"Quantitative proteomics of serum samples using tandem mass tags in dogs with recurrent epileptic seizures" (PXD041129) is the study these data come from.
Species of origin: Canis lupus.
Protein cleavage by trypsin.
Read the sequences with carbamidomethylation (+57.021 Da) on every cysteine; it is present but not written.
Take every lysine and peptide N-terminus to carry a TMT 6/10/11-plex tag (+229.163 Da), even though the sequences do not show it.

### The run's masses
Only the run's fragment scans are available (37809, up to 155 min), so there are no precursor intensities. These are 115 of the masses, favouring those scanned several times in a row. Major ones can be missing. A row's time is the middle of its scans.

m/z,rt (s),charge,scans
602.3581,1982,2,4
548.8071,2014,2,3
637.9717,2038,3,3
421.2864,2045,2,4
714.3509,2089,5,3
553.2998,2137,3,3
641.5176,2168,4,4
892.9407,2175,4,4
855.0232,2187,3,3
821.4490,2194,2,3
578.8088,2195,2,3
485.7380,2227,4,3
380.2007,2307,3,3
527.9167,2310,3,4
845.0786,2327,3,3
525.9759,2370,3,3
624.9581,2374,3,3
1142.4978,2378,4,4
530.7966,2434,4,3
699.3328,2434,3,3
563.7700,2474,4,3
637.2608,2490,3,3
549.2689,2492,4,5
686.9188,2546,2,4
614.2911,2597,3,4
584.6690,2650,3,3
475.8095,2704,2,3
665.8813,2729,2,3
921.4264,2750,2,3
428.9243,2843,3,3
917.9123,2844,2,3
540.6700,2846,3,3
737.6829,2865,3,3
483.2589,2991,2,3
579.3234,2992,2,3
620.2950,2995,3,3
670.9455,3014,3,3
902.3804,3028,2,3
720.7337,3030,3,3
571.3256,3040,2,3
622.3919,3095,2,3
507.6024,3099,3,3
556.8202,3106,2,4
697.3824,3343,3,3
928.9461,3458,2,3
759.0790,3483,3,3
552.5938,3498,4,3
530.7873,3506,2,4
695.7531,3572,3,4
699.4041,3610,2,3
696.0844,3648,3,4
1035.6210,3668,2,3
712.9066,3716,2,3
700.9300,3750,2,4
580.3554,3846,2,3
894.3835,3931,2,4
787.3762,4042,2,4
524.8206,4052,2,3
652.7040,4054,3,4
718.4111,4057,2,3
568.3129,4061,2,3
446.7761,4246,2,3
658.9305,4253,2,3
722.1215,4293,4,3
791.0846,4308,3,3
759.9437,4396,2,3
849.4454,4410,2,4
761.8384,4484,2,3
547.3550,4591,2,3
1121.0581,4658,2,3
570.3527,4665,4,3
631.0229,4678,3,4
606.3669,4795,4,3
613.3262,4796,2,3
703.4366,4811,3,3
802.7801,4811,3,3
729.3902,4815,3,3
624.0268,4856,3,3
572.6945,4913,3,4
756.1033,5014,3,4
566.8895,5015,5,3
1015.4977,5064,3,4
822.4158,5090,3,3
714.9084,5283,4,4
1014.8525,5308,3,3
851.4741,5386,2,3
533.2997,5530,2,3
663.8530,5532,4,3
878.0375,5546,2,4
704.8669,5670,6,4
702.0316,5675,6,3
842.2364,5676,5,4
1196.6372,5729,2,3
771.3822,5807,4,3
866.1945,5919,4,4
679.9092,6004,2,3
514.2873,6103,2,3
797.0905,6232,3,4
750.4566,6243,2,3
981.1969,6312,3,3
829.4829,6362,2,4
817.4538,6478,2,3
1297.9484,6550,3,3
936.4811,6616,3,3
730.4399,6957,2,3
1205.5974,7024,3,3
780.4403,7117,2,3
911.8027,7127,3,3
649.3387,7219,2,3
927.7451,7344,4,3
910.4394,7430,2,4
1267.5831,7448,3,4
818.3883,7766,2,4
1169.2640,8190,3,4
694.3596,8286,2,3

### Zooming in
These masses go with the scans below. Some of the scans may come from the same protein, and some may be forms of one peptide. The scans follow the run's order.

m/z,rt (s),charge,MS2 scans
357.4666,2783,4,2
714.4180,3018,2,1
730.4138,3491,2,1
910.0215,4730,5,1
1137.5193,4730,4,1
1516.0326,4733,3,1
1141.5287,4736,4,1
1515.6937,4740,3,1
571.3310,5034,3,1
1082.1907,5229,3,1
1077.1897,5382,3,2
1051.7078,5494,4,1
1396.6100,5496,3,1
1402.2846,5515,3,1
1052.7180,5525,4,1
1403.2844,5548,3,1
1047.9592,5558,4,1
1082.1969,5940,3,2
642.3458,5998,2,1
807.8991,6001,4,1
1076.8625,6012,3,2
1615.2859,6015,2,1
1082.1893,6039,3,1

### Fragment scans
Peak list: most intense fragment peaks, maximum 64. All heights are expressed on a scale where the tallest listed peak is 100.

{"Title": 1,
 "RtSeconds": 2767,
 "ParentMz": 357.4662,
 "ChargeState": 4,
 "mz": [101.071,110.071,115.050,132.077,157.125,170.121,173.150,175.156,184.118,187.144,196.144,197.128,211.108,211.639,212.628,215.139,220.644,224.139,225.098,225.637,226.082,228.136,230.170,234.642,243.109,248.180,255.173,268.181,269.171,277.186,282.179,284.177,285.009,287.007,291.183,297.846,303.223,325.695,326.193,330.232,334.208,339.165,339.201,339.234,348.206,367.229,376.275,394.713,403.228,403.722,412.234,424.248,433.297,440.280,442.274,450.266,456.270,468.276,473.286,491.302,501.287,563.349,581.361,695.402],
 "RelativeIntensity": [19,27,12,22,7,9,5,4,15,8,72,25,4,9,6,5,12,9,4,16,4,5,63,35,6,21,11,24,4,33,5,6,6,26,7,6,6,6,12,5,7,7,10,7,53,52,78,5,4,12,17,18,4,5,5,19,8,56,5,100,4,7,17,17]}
Peak labels:
101.071  imm(Q)
110.071  imm(H)
184.118  b1^2
187.144  TL-CO internal
197.128  TL-H2O internal
215.139  TL internal
225.637  b2-H2O^2
228.136  LN internal
230.170  tag ion
234.642  b2^2
243.109  NQ internal
282.179  b3-H2O^2
291.183  b3^2
339.201  b4-H2O^2
339.234  a1
348.206  b4^2
367.229  b1
376.275  y1
403.228  b5-H2O^2
403.722  b5-NH3^2
412.234  b5^2
440.280  a2
450.266  b2-H2O
468.276  b2
491.302  y2
563.349  b3-H2O
581.361  b3
695.402  b4
Best match: HTLNQIDK
Match confidence: 99%

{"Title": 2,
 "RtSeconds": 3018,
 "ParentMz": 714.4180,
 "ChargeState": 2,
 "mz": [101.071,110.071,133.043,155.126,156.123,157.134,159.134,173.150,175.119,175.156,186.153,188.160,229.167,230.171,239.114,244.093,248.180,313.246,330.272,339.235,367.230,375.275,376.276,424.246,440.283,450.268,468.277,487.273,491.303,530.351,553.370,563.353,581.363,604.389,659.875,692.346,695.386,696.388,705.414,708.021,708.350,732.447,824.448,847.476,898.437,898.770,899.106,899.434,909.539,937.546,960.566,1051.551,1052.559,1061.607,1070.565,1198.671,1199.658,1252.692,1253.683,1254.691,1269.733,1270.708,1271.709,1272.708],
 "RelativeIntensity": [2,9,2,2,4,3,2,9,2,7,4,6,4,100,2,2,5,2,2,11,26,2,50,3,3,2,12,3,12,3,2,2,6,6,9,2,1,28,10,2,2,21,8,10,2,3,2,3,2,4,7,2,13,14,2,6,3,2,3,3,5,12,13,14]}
Relative to scan 1, this peptide measures about 0.99 Da heavier. Shared peaks include scan 1's b1, b2, b3, y1 and y2. Moved by the same mass: that scan's b4 to 696.388.
Peak labels:
101.071  imm(Q)
110.071  imm(H)
230.171  tag ion
244.093  N(+0.98)Q internal
339.235  a1
367.230  b1
376.276  y1
440.283  a2
450.268  b2-H2O
468.277  b2
491.303  y2
553.370  a3
563.353  b3-H2O
581.363  b3
604.389  y3
696.388  b4
705.414  precursor-H2O^2
732.447  y4
824.448  b5
847.476  y5
960.566  y6
1052.559  b7
1061.607  y7
Best match: HTLN(+0.98)QIDK
Match confidence: 99%

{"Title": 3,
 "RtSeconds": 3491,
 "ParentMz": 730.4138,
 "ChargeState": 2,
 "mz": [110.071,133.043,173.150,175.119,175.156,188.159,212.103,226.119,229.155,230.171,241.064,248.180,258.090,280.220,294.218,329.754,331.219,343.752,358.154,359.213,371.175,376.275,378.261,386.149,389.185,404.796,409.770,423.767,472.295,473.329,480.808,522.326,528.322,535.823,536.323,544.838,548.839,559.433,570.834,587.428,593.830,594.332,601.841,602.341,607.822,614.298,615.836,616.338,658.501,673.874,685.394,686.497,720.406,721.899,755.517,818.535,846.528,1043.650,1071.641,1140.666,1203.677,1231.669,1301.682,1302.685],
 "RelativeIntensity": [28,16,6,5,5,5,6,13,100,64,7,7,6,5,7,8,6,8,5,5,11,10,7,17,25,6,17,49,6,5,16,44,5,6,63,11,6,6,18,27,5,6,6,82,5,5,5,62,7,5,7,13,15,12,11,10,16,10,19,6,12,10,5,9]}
Peak labels:
133.043  imm(C(cam))
229.155  y2
230.171  tag ion
371.175  y3-H2O
386.149  CPQ internal
389.185  y3
472.295  b4^2
536.323  b5^2
559.433  a1
587.428  b1
607.822  b6-NH3^2
614.298  y5
616.338  b6^2
658.501  a2
686.497  b2
721.899  precursor-NH3^2
818.535  a3
846.528  b3
1043.650  a5
1071.641  b5
1203.677  a6
1231.669  b6
Best match: KVCPQCPL
Match confidence: 99%

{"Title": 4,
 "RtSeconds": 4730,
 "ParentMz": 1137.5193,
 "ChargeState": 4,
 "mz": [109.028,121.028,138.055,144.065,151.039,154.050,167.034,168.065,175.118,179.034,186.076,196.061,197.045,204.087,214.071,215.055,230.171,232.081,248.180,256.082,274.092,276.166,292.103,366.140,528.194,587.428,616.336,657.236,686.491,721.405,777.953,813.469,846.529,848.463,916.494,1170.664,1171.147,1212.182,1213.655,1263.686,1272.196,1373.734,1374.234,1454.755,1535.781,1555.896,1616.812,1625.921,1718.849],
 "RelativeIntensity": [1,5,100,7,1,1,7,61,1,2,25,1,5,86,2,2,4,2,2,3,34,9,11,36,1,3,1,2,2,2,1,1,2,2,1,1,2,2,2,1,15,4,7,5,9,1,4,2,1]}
Peak labels:
138.055  HexNAc fragment oxonium
144.065  HexNAc fragment oxonium
168.065  HexNAc-2H2O oxonium
175.118  y1
186.076  HexNAc-H2O oxonium
204.087  HexNAc oxonium
230.171  tag ion
274.092  NeuAc-H2O oxonium
276.166  y2
292.103  NeuAc oxonium
366.140  HexHexNAc oxonium
528.194  Hex2HexNAc oxonium
587.428  b1
616.336  b6^2
657.236  HexHexNAcNeuAc oxonium
686.491  b2
721.405  b8^2
777.953  b9^2
813.469  b10^2
846.529  b3
848.463  Y1^3
1170.664  Y0^2
1213.655  b6-H2O
1272.196  Y1^2
1373.734  Y2^2
1374.234  Y2^2 M+1
1454.755  Y3^2
1535.781  Y4^2
1616.812  Y5^2
1625.921  b10
Best match: KVCPQCPLLAPLN(+2204.77)DTR selected as M+2
Match confidence: 90%

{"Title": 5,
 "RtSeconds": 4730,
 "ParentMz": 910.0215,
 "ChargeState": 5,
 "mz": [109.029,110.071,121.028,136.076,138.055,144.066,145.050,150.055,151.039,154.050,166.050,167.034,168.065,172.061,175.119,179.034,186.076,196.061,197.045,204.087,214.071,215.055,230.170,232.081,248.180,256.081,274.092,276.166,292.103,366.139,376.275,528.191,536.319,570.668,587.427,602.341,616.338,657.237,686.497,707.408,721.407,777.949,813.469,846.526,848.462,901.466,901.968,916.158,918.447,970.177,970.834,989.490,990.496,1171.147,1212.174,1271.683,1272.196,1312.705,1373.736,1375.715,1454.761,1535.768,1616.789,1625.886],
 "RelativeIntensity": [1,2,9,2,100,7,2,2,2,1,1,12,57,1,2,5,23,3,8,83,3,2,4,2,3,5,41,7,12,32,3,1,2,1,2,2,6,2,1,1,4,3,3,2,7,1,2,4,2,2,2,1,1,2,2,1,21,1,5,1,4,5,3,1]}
Peak labels:
138.055  HexNAc fragment oxonium
144.066  HexNAc fragment oxonium
168.065  HexNAc-2H2O oxonium
175.119  y1
186.076  HexNAc-H2O oxonium
204.087  HexNAc oxonium
230.170  tag ion
274.092  NeuAc-H2O oxonium
276.166  y2
292.103  NeuAc oxonium
366.139  HexHexNAc oxonium
528.191  Hex2HexNAc oxonium
536.319  b5^2
587.427  b1
616.338  b6^2
657.237  HexHexNAcNeuAc oxonium
686.497  b2
721.407  b8^2
777.949  b9^2
813.469  b10^2
846.526  b3
848.462  Y1^3
916.158  Y2^3
970.177  Y3^3
1272.196  Y1^2
1373.736  Y2^2
1454.761  Y3^2
Best match: KVCPQCPLLAPLN(+2204.77)DTR selected as M+1
Match confidence: 90%

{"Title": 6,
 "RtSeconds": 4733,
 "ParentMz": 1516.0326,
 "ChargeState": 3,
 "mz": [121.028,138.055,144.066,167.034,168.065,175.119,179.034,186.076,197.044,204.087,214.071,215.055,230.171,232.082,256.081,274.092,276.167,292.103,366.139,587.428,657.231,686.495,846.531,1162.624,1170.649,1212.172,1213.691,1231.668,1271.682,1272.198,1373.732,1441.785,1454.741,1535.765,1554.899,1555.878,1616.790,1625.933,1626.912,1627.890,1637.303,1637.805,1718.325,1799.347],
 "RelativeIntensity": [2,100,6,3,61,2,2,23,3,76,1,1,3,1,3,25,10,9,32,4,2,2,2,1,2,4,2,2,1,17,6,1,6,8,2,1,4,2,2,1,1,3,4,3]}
Peak labels:
138.055  HexNAc fragment oxonium
144.066  HexNAc fragment oxonium
168.065  HexNAc-2H2O oxonium
175.119  y1
186.076  HexNAc-H2O oxonium
204.087  HexNAc oxonium
230.171  tag ion
274.092  NeuAc-H2O oxonium
276.167  y2
292.103  NeuAc oxonium
366.139  HexHexNAc oxonium
587.428  b1
657.231  HexHexNAcNeuAc oxonium
686.495  b2
846.531  b3
1170.649  Y0^2
1231.668  b6
1272.198  Y1^2
1373.732  Y2^2
1441.785  b8
1454.741  Y3^2
1535.765  Y4^2
1554.899  b9
1616.790  Y5^2
1625.933  b10
Best match: KVCPQCPLLAPLN(+2204.77)DTR selected as M+1
Match confidence: 90%

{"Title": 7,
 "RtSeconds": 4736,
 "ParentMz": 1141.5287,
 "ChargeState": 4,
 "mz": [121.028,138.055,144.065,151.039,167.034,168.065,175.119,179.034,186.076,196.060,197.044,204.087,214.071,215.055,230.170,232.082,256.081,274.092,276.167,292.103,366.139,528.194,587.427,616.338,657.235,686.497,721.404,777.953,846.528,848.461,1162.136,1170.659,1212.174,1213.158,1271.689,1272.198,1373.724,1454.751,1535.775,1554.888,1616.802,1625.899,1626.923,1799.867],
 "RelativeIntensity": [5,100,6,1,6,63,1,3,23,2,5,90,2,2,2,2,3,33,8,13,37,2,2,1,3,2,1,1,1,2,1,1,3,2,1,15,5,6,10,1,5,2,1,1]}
Peak labels:
138.055  HexNAc fragment oxonium
144.065  HexNAc fragment oxonium
168.065  HexNAc-2H2O oxonium
175.119  y1
186.076  HexNAc-H2O oxonium
204.087  HexNAc oxonium
230.170  tag ion
276.167  y2
366.139  HexHexNAc oxonium
528.194  Hex2HexNAc oxonium
587.427  b1
616.338  b6^2
686.497  b2
721.404  b8^2
777.953  b9^2
846.528  b3
848.461  Y1^3
1170.659  Y0^2
1272.198  Y1^2
1373.724  Y2^2
1454.751  Y3^2
1535.775  Y4^2
1554.888  b9
1616.802  Y5^2
Best match: KVCPQCPLLAPLNDTR carrying about 2223 Da of N-glycan of unsettled composition
Match confidence: 90%

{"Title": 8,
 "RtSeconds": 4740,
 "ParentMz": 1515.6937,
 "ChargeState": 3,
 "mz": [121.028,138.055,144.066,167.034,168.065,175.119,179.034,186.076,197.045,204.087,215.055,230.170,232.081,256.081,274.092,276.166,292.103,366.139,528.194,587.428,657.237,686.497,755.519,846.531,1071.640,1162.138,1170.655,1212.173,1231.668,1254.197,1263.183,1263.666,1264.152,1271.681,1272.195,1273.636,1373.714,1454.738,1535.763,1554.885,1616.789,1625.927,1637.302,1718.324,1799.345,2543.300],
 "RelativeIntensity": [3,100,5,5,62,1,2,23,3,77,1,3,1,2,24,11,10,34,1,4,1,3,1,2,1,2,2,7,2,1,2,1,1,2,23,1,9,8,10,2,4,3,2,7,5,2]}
Peak labels:
138.055  HexNAc fragment oxonium
144.066  HexNAc fragment oxonium
168.065  HexNAc-2H2O oxonium
175.119  y1
186.076  HexNAc-H2O oxonium
204.087  HexNAc oxonium
230.170  tag ion
274.092  NeuAc-H2O oxonium
276.166  y2
292.103  NeuAc oxonium
366.139  HexHexNAc oxonium
528.194  Hex2HexNAc oxonium
587.428  b1
657.237  HexHexNAcNeuAc oxonium
686.497  b2
846.531  b3
1071.640  b5
1170.655  Y0^2
1231.668  b6
1272.195  Y1^2
1554.885  b9
1625.927  b10
Best match: KVCPQCPLLAPLN(+2204.77)DTR
Match confidence: 90%

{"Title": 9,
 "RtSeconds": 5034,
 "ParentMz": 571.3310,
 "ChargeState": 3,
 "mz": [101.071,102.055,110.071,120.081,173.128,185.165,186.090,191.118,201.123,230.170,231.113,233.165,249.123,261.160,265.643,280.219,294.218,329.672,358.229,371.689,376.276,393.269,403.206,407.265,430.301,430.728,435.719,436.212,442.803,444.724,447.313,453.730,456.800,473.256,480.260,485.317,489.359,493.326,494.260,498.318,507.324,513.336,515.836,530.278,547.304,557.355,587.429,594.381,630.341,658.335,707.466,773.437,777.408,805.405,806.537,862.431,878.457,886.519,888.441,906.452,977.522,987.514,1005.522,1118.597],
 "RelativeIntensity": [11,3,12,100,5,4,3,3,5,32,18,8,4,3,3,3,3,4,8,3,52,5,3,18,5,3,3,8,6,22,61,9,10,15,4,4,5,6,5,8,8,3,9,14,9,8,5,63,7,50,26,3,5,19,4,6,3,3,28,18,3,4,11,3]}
Peak labels:
101.071  imm(Q)
120.081  imm(F)
173.128  TV-CO internal
201.123  TV internal
230.170  tag ion
231.113  FT-H2O internal
233.165  LF-CO internal
249.123  FT internal
261.160  LF internal
358.229  b1
376.276  y1
447.313  y2
473.256  b2
530.278  b3
594.381  y3
630.341  a4
658.335  b4
707.466  y4
777.408  a5
805.405  b5
806.537  y5
878.457  a6
888.441  b6-H2O
906.452  b6
977.522  a7
987.514  b7-H2O
1005.522  b7
1118.597  b8
Best match: QDGQFTVLFAK
Match confidence: 99%

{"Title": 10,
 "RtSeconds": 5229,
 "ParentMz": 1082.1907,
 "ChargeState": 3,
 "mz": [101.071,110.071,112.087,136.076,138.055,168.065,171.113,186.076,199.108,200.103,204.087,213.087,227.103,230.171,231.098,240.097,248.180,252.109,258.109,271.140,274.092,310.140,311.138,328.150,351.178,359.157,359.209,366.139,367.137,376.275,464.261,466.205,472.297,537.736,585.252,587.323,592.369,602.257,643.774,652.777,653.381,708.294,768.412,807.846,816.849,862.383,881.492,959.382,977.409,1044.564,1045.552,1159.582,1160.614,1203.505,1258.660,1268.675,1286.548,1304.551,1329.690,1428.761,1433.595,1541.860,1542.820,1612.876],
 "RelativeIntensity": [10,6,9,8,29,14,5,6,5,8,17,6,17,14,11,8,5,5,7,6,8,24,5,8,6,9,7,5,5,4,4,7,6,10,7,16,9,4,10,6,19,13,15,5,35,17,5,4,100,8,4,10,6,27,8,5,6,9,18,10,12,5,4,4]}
Peak labels:
101.071  imm(Q)
110.071  imm(H)
112.087  imm(R-NH3)
136.076  imm(Y)
171.113  VA internal
199.108  PE-CO internal
200.103  QA internal
213.087  DP internal
227.103  PE internal
230.171  tag ion
231.098  ET internal
240.097  EQ-H2O internal
258.109  EQ internal
271.140  QAA internal
310.140  PET-H2O internal
328.150  PET internal
359.157  TEQ internal
359.209  b1
472.297  b2
585.252  PETEQ internal
587.323  b3
768.412  y6
862.383  b5
881.492  y7
977.409  b6
1044.564  y8
1159.582  y9
1203.505  b8
1258.660  y10
1286.548  b9-H2O
1304.551  b9
1329.690  y11
1428.761  y12
1433.595  b10
1612.876  y14
Best match: ELDCDDPETEQAALVAVDYINNH(+15.99)VLR
Match confidence: 70%

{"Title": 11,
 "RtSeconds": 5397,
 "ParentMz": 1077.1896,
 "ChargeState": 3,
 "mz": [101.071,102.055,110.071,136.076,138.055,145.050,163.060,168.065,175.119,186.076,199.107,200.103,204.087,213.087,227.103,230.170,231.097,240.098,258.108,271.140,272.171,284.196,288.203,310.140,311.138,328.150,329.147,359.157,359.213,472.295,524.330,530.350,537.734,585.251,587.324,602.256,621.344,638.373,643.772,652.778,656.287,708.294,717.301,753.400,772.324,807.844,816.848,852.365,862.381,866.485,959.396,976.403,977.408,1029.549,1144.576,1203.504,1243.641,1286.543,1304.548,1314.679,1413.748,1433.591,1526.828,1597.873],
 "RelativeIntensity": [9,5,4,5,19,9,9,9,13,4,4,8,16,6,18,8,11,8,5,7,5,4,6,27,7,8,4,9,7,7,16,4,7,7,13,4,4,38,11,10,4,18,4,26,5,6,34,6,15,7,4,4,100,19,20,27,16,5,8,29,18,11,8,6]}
Peak labels:
101.071  imm(Q)
102.055  imm(E)
110.071  imm(H)
136.076  imm(Y)
175.119  y1
199.107  PE-CO internal
200.103  QA internal
213.087  DP internal
227.103  PE internal
230.170  tag ion
231.097  ET internal
240.098  EQ-H2O internal
258.108  EQ internal
271.140  QAA internal
284.196  ALV internal
288.203  y2
310.140  PET-H2O internal
311.138  EQA-H2O internal
328.150  PET internal
329.147  EQA internal
359.157  TEQ internal
359.213  b1
472.295  b2
524.330  y4
585.251  PETEQ internal
587.324  b3
621.344  y5-NH3
638.373  y5
656.287  PETEQA internal
753.400  y6
862.381  b5
866.485  y7
959.396  b6-H2O
977.408  b6
1029.549  y8
1144.576  y9
1203.504  b8
1243.641  y10
1286.543  b9-H2O
1304.548  b9
1314.679  y11
1413.748  y12
1433.591  b10
1526.828  y13
1597.873  y14
Best match: ELDCDDPETEQAALVAVDYIN(+0.98)NHVLR
Match confidence: 98%

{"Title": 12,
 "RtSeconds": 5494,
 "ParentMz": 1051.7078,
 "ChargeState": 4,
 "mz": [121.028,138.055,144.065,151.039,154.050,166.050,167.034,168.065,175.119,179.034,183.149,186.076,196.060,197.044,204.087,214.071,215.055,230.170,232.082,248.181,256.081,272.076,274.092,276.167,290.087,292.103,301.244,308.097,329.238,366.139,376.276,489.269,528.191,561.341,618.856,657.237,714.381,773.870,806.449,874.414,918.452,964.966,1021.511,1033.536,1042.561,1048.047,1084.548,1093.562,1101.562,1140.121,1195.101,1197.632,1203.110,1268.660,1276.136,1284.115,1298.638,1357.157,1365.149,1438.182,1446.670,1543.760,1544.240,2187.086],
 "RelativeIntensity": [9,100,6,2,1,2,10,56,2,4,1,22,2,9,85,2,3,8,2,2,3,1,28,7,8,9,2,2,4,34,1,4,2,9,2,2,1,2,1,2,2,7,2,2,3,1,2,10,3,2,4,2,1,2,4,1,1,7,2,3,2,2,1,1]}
Peak labels:
138.055  HexNAc fragment oxonium
144.065  HexNAc fragment oxonium
168.065  HexNAc-2H2O oxonium
175.119  y1
186.076  HexNAc-H2O oxonium
204.087  HexNAc oxonium
230.170  tag ion
274.092  NeuAc-H2O oxonium
276.167  y2
290.087  NeuGc-H2O oxonium
292.103  NeuAc oxonium
301.244  a1
308.097  NeuGc oxonium
329.238  b1
366.139  HexHexNAc oxonium
489.269  b2
528.191  Hex2HexNAc oxonium
657.237  HexHexNAcNeuAc oxonium
714.381  b4
874.414  b5
1084.548  b7
1093.562  Y1^2
1195.101  Y2^2
1197.632  b8
1268.660  b9
1276.136  Y3^2
1357.157  Y4^2
1438.182  Y5^2
Best match: VCPQCPLLAPLN(+2220.77)DTR
Match confidence: 90%

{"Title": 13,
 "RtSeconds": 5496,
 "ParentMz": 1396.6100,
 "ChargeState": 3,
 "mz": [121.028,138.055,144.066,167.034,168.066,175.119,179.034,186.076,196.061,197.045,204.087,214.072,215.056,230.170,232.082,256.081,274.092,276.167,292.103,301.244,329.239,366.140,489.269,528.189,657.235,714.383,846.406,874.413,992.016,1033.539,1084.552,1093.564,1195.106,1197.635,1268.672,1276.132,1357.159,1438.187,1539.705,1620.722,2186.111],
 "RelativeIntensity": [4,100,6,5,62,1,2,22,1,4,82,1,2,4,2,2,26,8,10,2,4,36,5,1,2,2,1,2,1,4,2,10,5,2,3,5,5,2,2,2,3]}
Peak labels:
138.055  HexNAc fragment oxonium
144.066  HexNAc fragment oxonium
168.066  HexNAc-2H2O oxonium
175.119  y1
186.076  HexNAc-H2O oxonium
204.087  HexNAc oxonium
230.170  tag ion
274.092  NeuAc-H2O oxonium
276.167  y2
292.103  NeuAc oxonium
301.244  a1
329.239  b1
366.140  HexHexNAc oxonium
489.269  b2
528.189  Hex2HexNAc oxonium
657.235  HexHexNAcNeuAc oxonium
714.383  b4
874.413  b5
992.016  Y0^2
1084.552  b7
1093.564  Y1^2
1195.106  Y2^2
1197.635  b8
1268.672  b9
1276.132  Y3^2
1357.159  Y4^2
1438.187  Y5^2
2186.111  Y1
Best match: VCPQCPLLAPLN(+2204.77)DTR
Match confidence: 90%

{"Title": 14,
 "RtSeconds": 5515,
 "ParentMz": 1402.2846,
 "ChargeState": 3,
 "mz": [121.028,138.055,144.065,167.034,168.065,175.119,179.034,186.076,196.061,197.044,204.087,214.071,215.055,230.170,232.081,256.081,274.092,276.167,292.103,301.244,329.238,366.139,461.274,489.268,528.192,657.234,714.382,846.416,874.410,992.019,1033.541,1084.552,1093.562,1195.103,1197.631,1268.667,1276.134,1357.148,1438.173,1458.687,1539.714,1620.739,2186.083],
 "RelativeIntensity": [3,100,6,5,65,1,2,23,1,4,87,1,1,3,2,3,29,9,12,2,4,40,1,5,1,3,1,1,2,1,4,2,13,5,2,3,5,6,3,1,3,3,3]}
Peak labels:
138.055  HexNAc fragment oxonium
144.065  HexNAc fragment oxonium
168.065  HexNAc-2H2O oxonium
175.119  y1
186.076  HexNAc-H2O oxonium
204.087  HexNAc oxonium
230.170  tag ion
274.092  NeuAc-H2O oxonium
276.167  y2
292.103  NeuAc oxonium
301.244  a1
329.238  b1
366.139  HexHexNAc oxonium
461.274  a2
489.268  b2
528.192  Hex2HexNAc oxonium
657.234  HexHexNAcNeuAc oxonium
714.382  b4
846.416  a5
874.410  b5
992.019  Y0^2
1084.552  b7
1093.562  Y1^2
1195.103  Y2^2
1197.631  b8
1268.667  b9
1276.134  Y3^2
1357.148  Y4^2
1438.173  Y5^2
Best match: VCPQCPLLAPLNDTR with an N-glycan of about 2222 Da, composition not settled
Match confidence: 90%

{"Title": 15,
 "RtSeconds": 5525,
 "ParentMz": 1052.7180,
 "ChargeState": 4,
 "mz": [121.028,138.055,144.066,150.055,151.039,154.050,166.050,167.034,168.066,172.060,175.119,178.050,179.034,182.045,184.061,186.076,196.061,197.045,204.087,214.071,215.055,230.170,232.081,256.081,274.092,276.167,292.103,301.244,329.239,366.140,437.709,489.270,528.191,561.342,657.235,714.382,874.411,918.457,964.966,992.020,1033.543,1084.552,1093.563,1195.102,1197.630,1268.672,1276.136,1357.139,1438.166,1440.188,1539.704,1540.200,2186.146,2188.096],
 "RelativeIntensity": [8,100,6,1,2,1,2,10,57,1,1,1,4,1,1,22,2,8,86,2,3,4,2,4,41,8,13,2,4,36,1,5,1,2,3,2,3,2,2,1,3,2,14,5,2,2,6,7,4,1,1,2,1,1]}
Peak labels:
138.055  HexNAc fragment oxonium
144.066  HexNAc fragment oxonium
168.066  HexNAc-2H2O oxonium
175.119  y1
186.076  HexNAc-H2O oxonium
204.087  HexNAc oxonium
230.170  tag ion
276.167  y2
301.244  a1
329.239  b1
366.140  HexHexNAc oxonium
489.270  b2
528.191  Hex2HexNAc oxonium
714.382  b4
874.411  b5
992.020  Y0^2
1084.552  b7
1093.563  Y1^2
1195.102  Y2^2
1197.630  b8
1268.672  b9
1276.136  Y3^2
Best match: VCPQCPLLAPLNDTR with an N-glycan of about 2223 Da, composition not settled, taking the precursor as the M+2 isotope peak
Match confidence: 90%

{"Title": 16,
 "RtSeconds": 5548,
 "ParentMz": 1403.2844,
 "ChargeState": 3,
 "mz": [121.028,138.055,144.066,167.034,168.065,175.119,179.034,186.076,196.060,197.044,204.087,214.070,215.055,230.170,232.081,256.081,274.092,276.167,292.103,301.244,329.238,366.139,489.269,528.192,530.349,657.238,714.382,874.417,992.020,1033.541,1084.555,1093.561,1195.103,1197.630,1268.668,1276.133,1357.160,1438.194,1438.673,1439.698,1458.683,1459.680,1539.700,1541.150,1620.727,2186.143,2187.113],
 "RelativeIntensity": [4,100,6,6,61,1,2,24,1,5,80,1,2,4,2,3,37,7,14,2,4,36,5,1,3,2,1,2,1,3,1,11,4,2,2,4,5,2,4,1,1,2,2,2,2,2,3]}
Peak labels:
138.055  HexNAc fragment oxonium
144.066  HexNAc fragment oxonium
168.065  HexNAc-2H2O oxonium
175.119  y1
186.076  HexNAc-H2O oxonium
204.087  HexNAc oxonium
230.170  tag ion
276.167  y2
301.244  a1
329.238  b1
366.139  HexHexNAc oxonium
489.269  b2
528.192  Hex2HexNAc oxonium
714.382  b4
874.417  b5
992.020  Y0^2
1084.555  b7
1093.561  Y1^2
1195.103  Y2^2
1197.630  b8
1268.668  b9
1276.133  Y3^2
1357.160  Y4^2
Best match: VCPQCPLLAPLNDTR, glycosylated (about 2223 Da of glycan, composition uncertain), taking the precursor as the M+2 isotope peak
Match confidence: 90%

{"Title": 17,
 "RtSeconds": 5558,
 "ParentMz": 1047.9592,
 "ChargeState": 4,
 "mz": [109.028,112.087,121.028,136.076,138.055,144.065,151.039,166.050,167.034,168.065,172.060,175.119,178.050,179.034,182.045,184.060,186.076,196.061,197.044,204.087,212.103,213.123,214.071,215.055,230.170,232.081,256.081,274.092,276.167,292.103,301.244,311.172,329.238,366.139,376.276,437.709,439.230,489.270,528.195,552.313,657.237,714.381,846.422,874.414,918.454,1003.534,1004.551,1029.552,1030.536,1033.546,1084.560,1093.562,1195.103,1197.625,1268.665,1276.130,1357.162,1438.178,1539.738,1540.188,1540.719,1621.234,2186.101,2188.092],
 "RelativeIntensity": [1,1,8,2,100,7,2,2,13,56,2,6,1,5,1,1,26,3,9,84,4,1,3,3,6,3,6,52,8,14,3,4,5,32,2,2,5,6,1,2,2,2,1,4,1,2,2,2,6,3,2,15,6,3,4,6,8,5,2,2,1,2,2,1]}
Peak labels:
112.087  imm(R-NH3)
138.055  HexNAc fragment oxonium
144.065  HexNAc fragment oxonium
168.065  HexNAc-2H2O oxonium
175.119  y1
186.076  HexNAc-H2O oxonium
204.087  HexNAc oxonium
230.170  tag ion
274.092  NeuAc-H2O oxonium
276.167  y2
292.103  NeuAc oxonium
301.244  a1
329.238  b1
366.139  HexHexNAc oxonium
489.270  b2
528.195  Hex2HexNAc oxonium
657.237  HexHexNAcNeuAc oxonium
714.381  b4
846.422  a5
874.414  b5
1084.560  b7
1093.562  Y1^2
1195.103  Y2^2
1197.625  b8
1268.665  b9
1276.130  Y3^2
1357.162  Y4^2
1438.178  Y5^2
2186.101  Y1
Best match: VCPQCPLLAPLN(+2204.77)DTR selected as M+1
Match confidence: 90%

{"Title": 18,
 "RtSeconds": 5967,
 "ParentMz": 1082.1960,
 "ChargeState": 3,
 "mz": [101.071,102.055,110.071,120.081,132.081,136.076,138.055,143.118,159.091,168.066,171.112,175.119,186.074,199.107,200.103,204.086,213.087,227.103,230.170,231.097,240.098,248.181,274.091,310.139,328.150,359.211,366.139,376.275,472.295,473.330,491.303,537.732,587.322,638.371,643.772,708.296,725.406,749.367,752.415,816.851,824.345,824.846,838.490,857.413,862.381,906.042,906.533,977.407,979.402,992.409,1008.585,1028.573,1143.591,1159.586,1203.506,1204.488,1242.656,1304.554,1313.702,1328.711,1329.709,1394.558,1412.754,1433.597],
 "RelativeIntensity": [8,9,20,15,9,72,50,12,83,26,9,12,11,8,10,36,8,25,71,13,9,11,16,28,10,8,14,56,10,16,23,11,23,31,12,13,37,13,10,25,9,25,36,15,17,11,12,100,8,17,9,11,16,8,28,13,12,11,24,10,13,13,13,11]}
Peak labels: none made
Best match: unknown

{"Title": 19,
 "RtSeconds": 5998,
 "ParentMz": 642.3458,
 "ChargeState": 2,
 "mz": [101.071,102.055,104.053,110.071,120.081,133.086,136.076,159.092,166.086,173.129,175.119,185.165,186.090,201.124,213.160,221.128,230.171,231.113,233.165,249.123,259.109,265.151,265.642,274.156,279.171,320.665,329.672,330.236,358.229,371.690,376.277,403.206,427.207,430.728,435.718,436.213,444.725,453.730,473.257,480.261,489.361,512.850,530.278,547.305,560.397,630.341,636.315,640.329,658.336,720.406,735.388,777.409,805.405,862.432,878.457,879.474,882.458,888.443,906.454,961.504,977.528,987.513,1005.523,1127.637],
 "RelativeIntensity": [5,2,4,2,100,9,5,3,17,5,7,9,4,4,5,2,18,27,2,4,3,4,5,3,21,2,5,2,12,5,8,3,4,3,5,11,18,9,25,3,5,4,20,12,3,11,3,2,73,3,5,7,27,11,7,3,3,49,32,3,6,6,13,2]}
Compared with scan 9, this peptide measures about 428.29 Da lighter. Shared peaks include that scan's b1, b2, b3, b4, b5, b6 and b7. Moved by the same mass: that scan's y3 to 166.086 (y1 here), y4 to 279.171 (y2 here).
Peak labels:
101.071  imm(Q)
120.081  imm(F)
166.086  y1
173.129  TV-CO internal
185.165  VL-CO internal
201.124  TV internal
213.160  VL internal
221.128  FT-CO internal
230.171  tag ion
231.113  FT-H2O internal
249.123  FT internal
279.171  y2
330.236  a1
358.229  b1
473.257  b2
530.278  b3
630.341  a4
640.329  b4-H2O
658.336  b4
777.409  a5
805.405  b5
878.457  a6
888.443  b6-H2O
906.454  b6
977.528  a7
987.513  b7-H2O
1005.523  b7
Best match: QDGQFTVLF
Match confidence: 99%

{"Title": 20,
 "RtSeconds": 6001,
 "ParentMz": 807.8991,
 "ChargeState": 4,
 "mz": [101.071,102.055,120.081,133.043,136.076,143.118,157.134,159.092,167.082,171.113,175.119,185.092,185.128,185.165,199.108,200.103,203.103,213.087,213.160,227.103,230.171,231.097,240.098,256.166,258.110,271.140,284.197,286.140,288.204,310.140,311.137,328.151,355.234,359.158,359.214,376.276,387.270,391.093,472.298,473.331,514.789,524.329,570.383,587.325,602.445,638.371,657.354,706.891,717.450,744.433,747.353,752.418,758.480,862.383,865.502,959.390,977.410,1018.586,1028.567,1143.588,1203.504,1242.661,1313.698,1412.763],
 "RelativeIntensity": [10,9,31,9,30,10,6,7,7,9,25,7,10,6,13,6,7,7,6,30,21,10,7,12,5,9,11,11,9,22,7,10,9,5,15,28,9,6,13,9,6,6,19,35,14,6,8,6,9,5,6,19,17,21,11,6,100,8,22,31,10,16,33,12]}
Against scan 11, the neutral mass is about 0.98 Da lighter. Shared peaks include scan 11's b3, b5, b6, b8, y1, y2, y4 and y5. Moved by the same mass: scan 11's y6 to 752.418, y7 to 865.502, y8 to 1028.567, y9 to 1143.588, y10 to 1242.661.
Peak labels:
101.071  imm(Q)
102.055  imm(E)
133.043  imm(C(cam))
136.076  imm(Y)
143.118  VA-CO internal
157.134  AL-CO internal
171.113  VA internal
175.119  y1
185.092  DP-CO internal
185.128  AL internal
185.165  LV-CO internal
199.108  PE-CO internal
200.103  QA internal
203.103  ET-CO internal
213.087  DP internal
213.160  LV internal
227.103  PE internal
230.171  tag ion
231.097  ET internal
240.098  EQ-H2O internal
256.166  AAL internal
258.110  EQ internal
271.140  QAA internal
284.197  ALV internal
286.140  AVD internal
288.204  y2
310.140  PET-H2O internal
328.151  PET internal
355.234  AALV internal
359.158  TEQ internal
359.214  b1
387.270  y3
391.093  DCD internal
472.298  b2
514.789  y8^2
524.329  y4
587.325  b3
638.371  y5
657.354  y11^2
706.891  y12^2
747.353  b4
752.418  y6
862.383  b5
865.502  y7
959.390  b6-H2O
977.410  b6
1028.567  y8
1143.588  y9
1203.504  b8
1242.661  y10
1313.698  y11
1412.763  y12
Best match: ELDCDDPETEQAALVAVDYINNHVLR
Match confidence: 99%

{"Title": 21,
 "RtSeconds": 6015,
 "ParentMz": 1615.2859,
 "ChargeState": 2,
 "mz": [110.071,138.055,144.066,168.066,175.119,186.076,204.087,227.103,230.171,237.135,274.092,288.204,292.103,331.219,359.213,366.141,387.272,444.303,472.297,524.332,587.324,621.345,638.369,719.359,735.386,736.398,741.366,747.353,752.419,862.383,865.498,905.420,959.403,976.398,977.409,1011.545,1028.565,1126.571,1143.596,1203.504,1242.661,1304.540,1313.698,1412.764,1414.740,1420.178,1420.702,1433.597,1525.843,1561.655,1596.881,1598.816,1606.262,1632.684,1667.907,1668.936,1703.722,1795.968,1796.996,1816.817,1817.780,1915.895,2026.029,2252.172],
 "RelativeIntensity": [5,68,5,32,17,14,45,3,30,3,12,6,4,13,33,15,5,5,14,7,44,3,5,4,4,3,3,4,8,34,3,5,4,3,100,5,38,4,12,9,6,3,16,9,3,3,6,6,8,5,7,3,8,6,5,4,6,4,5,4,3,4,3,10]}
Peak labels:
110.071  imm(H)
175.119  y1
227.103  PE internal
230.171  tag ion
237.135  HV internal
288.204  y2
331.219  a1
359.213  b1
387.272  y3
444.303  a2
472.297  b2
524.332  y4
587.324  b3
621.345  y5-NH3
638.369  y5
719.359  a4
735.386  y6-NH3
747.353  b4
752.419  y6
862.383  b5
865.498  y7
959.403  b6-H2O
977.409  b6
1011.545  y8-NH3
1028.565  y8
1143.596  y9
1203.504  b8
1242.661  y10
1304.540  b9
1313.698  y11
1412.764  y12
1433.597  b10
1525.843  y13
1561.655  b11
1596.881  y14
1606.262  precursor-NH3^2
1632.684  b12
1667.907  y15
1703.722  b13
1795.968  y16
1816.817  b14
1915.895  b15
2252.172  y20
Best match: ELDCDDPETEQAALVAVDYINNHVLR selected as M+1
Match confidence: 99%

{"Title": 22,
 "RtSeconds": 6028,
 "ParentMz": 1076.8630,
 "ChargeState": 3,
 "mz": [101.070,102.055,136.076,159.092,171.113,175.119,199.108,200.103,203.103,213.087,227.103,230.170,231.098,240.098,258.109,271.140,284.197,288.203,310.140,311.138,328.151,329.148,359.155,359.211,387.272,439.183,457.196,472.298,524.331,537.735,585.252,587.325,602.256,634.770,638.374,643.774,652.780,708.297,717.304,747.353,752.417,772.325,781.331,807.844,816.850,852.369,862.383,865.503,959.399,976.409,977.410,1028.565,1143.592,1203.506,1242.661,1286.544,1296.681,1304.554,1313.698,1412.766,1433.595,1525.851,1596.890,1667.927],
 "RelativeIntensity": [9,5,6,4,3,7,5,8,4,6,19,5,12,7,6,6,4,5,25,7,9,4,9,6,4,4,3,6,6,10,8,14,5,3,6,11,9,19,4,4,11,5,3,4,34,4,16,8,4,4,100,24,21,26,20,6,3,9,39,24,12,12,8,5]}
The same neutral mass as scan 20, in a different charge state and at about the same time. Shared peaks include scan 20's y5, y6, y7, y8, y9, y10, y11 and y12.
Peak labels:
101.070  imm(Q)
102.055  imm(E)
136.076  imm(Y)
171.113  VA internal
175.119  y1
199.108  PE-CO internal
200.103  QA internal
203.103  ET-CO internal
213.087  DP internal
227.103  PE internal
230.170  tag ion
231.098  ET internal
240.098  EQ-H2O internal
258.109  EQ internal
271.140  QAA internal
284.197  ALV internal
288.203  y2
310.140  PET-H2O internal
328.151  PET internal
329.148  EQA internal
359.155  TEQ internal
359.211  b1
387.272  y3
457.196  PETE internal
472.298  b2
524.331  y4
585.252  PETEQ internal
587.325  b3
638.374  y5
747.353  b4
752.417  y6
862.383  b5
865.503  y7
959.399  b6-H2O
977.410  b6
1028.565  y8
1143.592  y9
1203.506  b8
1242.661  y10
1286.544  b9-H2O
1296.681  y11-NH3
1304.554  b9
1313.698  y11
1412.766  y12
1433.595  b10
1525.851  y13
1596.890  y14
1667.927  y15
Best match: ELDCDDPETEQAALVAVDYINNHVLR
Match confidence: 99%

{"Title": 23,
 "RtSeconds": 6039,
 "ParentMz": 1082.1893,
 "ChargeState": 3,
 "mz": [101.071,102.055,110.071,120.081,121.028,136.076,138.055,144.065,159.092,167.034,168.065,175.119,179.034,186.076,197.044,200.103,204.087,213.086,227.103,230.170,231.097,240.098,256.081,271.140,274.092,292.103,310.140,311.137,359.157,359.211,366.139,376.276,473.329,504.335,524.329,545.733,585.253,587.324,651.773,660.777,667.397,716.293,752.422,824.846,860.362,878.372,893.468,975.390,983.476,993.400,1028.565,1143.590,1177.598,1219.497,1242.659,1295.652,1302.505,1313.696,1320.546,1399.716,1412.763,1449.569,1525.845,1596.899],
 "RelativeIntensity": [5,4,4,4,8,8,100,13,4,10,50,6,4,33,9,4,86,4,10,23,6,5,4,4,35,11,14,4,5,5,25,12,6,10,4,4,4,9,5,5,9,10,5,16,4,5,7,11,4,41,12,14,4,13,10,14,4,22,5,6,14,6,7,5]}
Peak labels: none made
Best match: unassigned

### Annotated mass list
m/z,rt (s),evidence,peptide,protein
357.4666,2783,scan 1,HTLNQIDK,AHSG
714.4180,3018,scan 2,HTLN(+0.98)QIDK,AHSG
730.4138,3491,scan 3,KVCPQCPL,AHSG
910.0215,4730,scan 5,KVCPQCPLLAPLN(+2204.77)DTR selected as M+1,AHSG
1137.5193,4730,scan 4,KVCPQCPLLAPLN(+2204.77)DTR selected as M+2,AHSG
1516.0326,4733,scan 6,KVCPQCPLLAPLN(+2204.77)DTR selected as M+1,AHSG
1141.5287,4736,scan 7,KVCPQCPLLAPLNDTR plus an N-glycan near 2223 Da; its composition is open,AHSG
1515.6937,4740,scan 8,KVCPQCPLLAPLN(+2204.77)DTR,AHSG
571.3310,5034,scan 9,QDGQFTVLFAK,AHSG
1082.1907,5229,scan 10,ELDCDDPETEQAALVAVDYINNH(+15.99)VLR (uncertain),"AHSG, if the peptide is right"
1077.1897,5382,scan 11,ELDCDDPETEQAALVAVDYIN(+0.98)NHVLR,AHSG
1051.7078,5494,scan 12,VCPQCPLLAPLN(+2220.77)DTR,AHSG
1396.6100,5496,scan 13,VCPQCPLLAPLN(+2204.77)DTR,AHSG
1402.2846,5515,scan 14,VCPQCPLLAPLNDTR carrying about 2222 Da of N-glycan of unsettled composition,AHSG
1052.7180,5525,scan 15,"VCPQCPLLAPLNDTR with an N-glycan of about 2223 Da, composition not settled, taking the precursor as the M+2 isotope peak",AHSG
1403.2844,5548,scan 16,"VCPQCPLLAPLNDTR with an N-glycan of about 2223 Da, composition not settled, taking the precursor as the M+2 isotope peak",AHSG
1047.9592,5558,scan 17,VCPQCPLLAPLN(+2204.77)DTR selected as M+1,AHSG
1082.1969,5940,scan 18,unassigned,-
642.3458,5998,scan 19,QDGQFTVLF,AHSG
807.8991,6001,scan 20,ELDCDDPETEQAALVAVDYINNHVLR,AHSG
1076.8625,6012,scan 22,ELDCDDPETEQAALVAVDYINNHVLR,AHSG
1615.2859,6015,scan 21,ELDCDDPETEQAALVAVDYINNHVLR selected as M+1,AHSG
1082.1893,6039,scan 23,unassigned,-

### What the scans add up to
- Scans 1, 2, 3, 4, 5, 6, 7, 8, 9, 11, 12, 13, 14, 15, 16, 17, 19, 20, 21 and 22: 7 peptides of Alpha-2-HS-glycoprotein (AHSG, A0A8C0P2U0). These scans cover residues 29-54, 58-65, 121-131 and 144-159 of its 365 residues. Scan 10 may belong here too.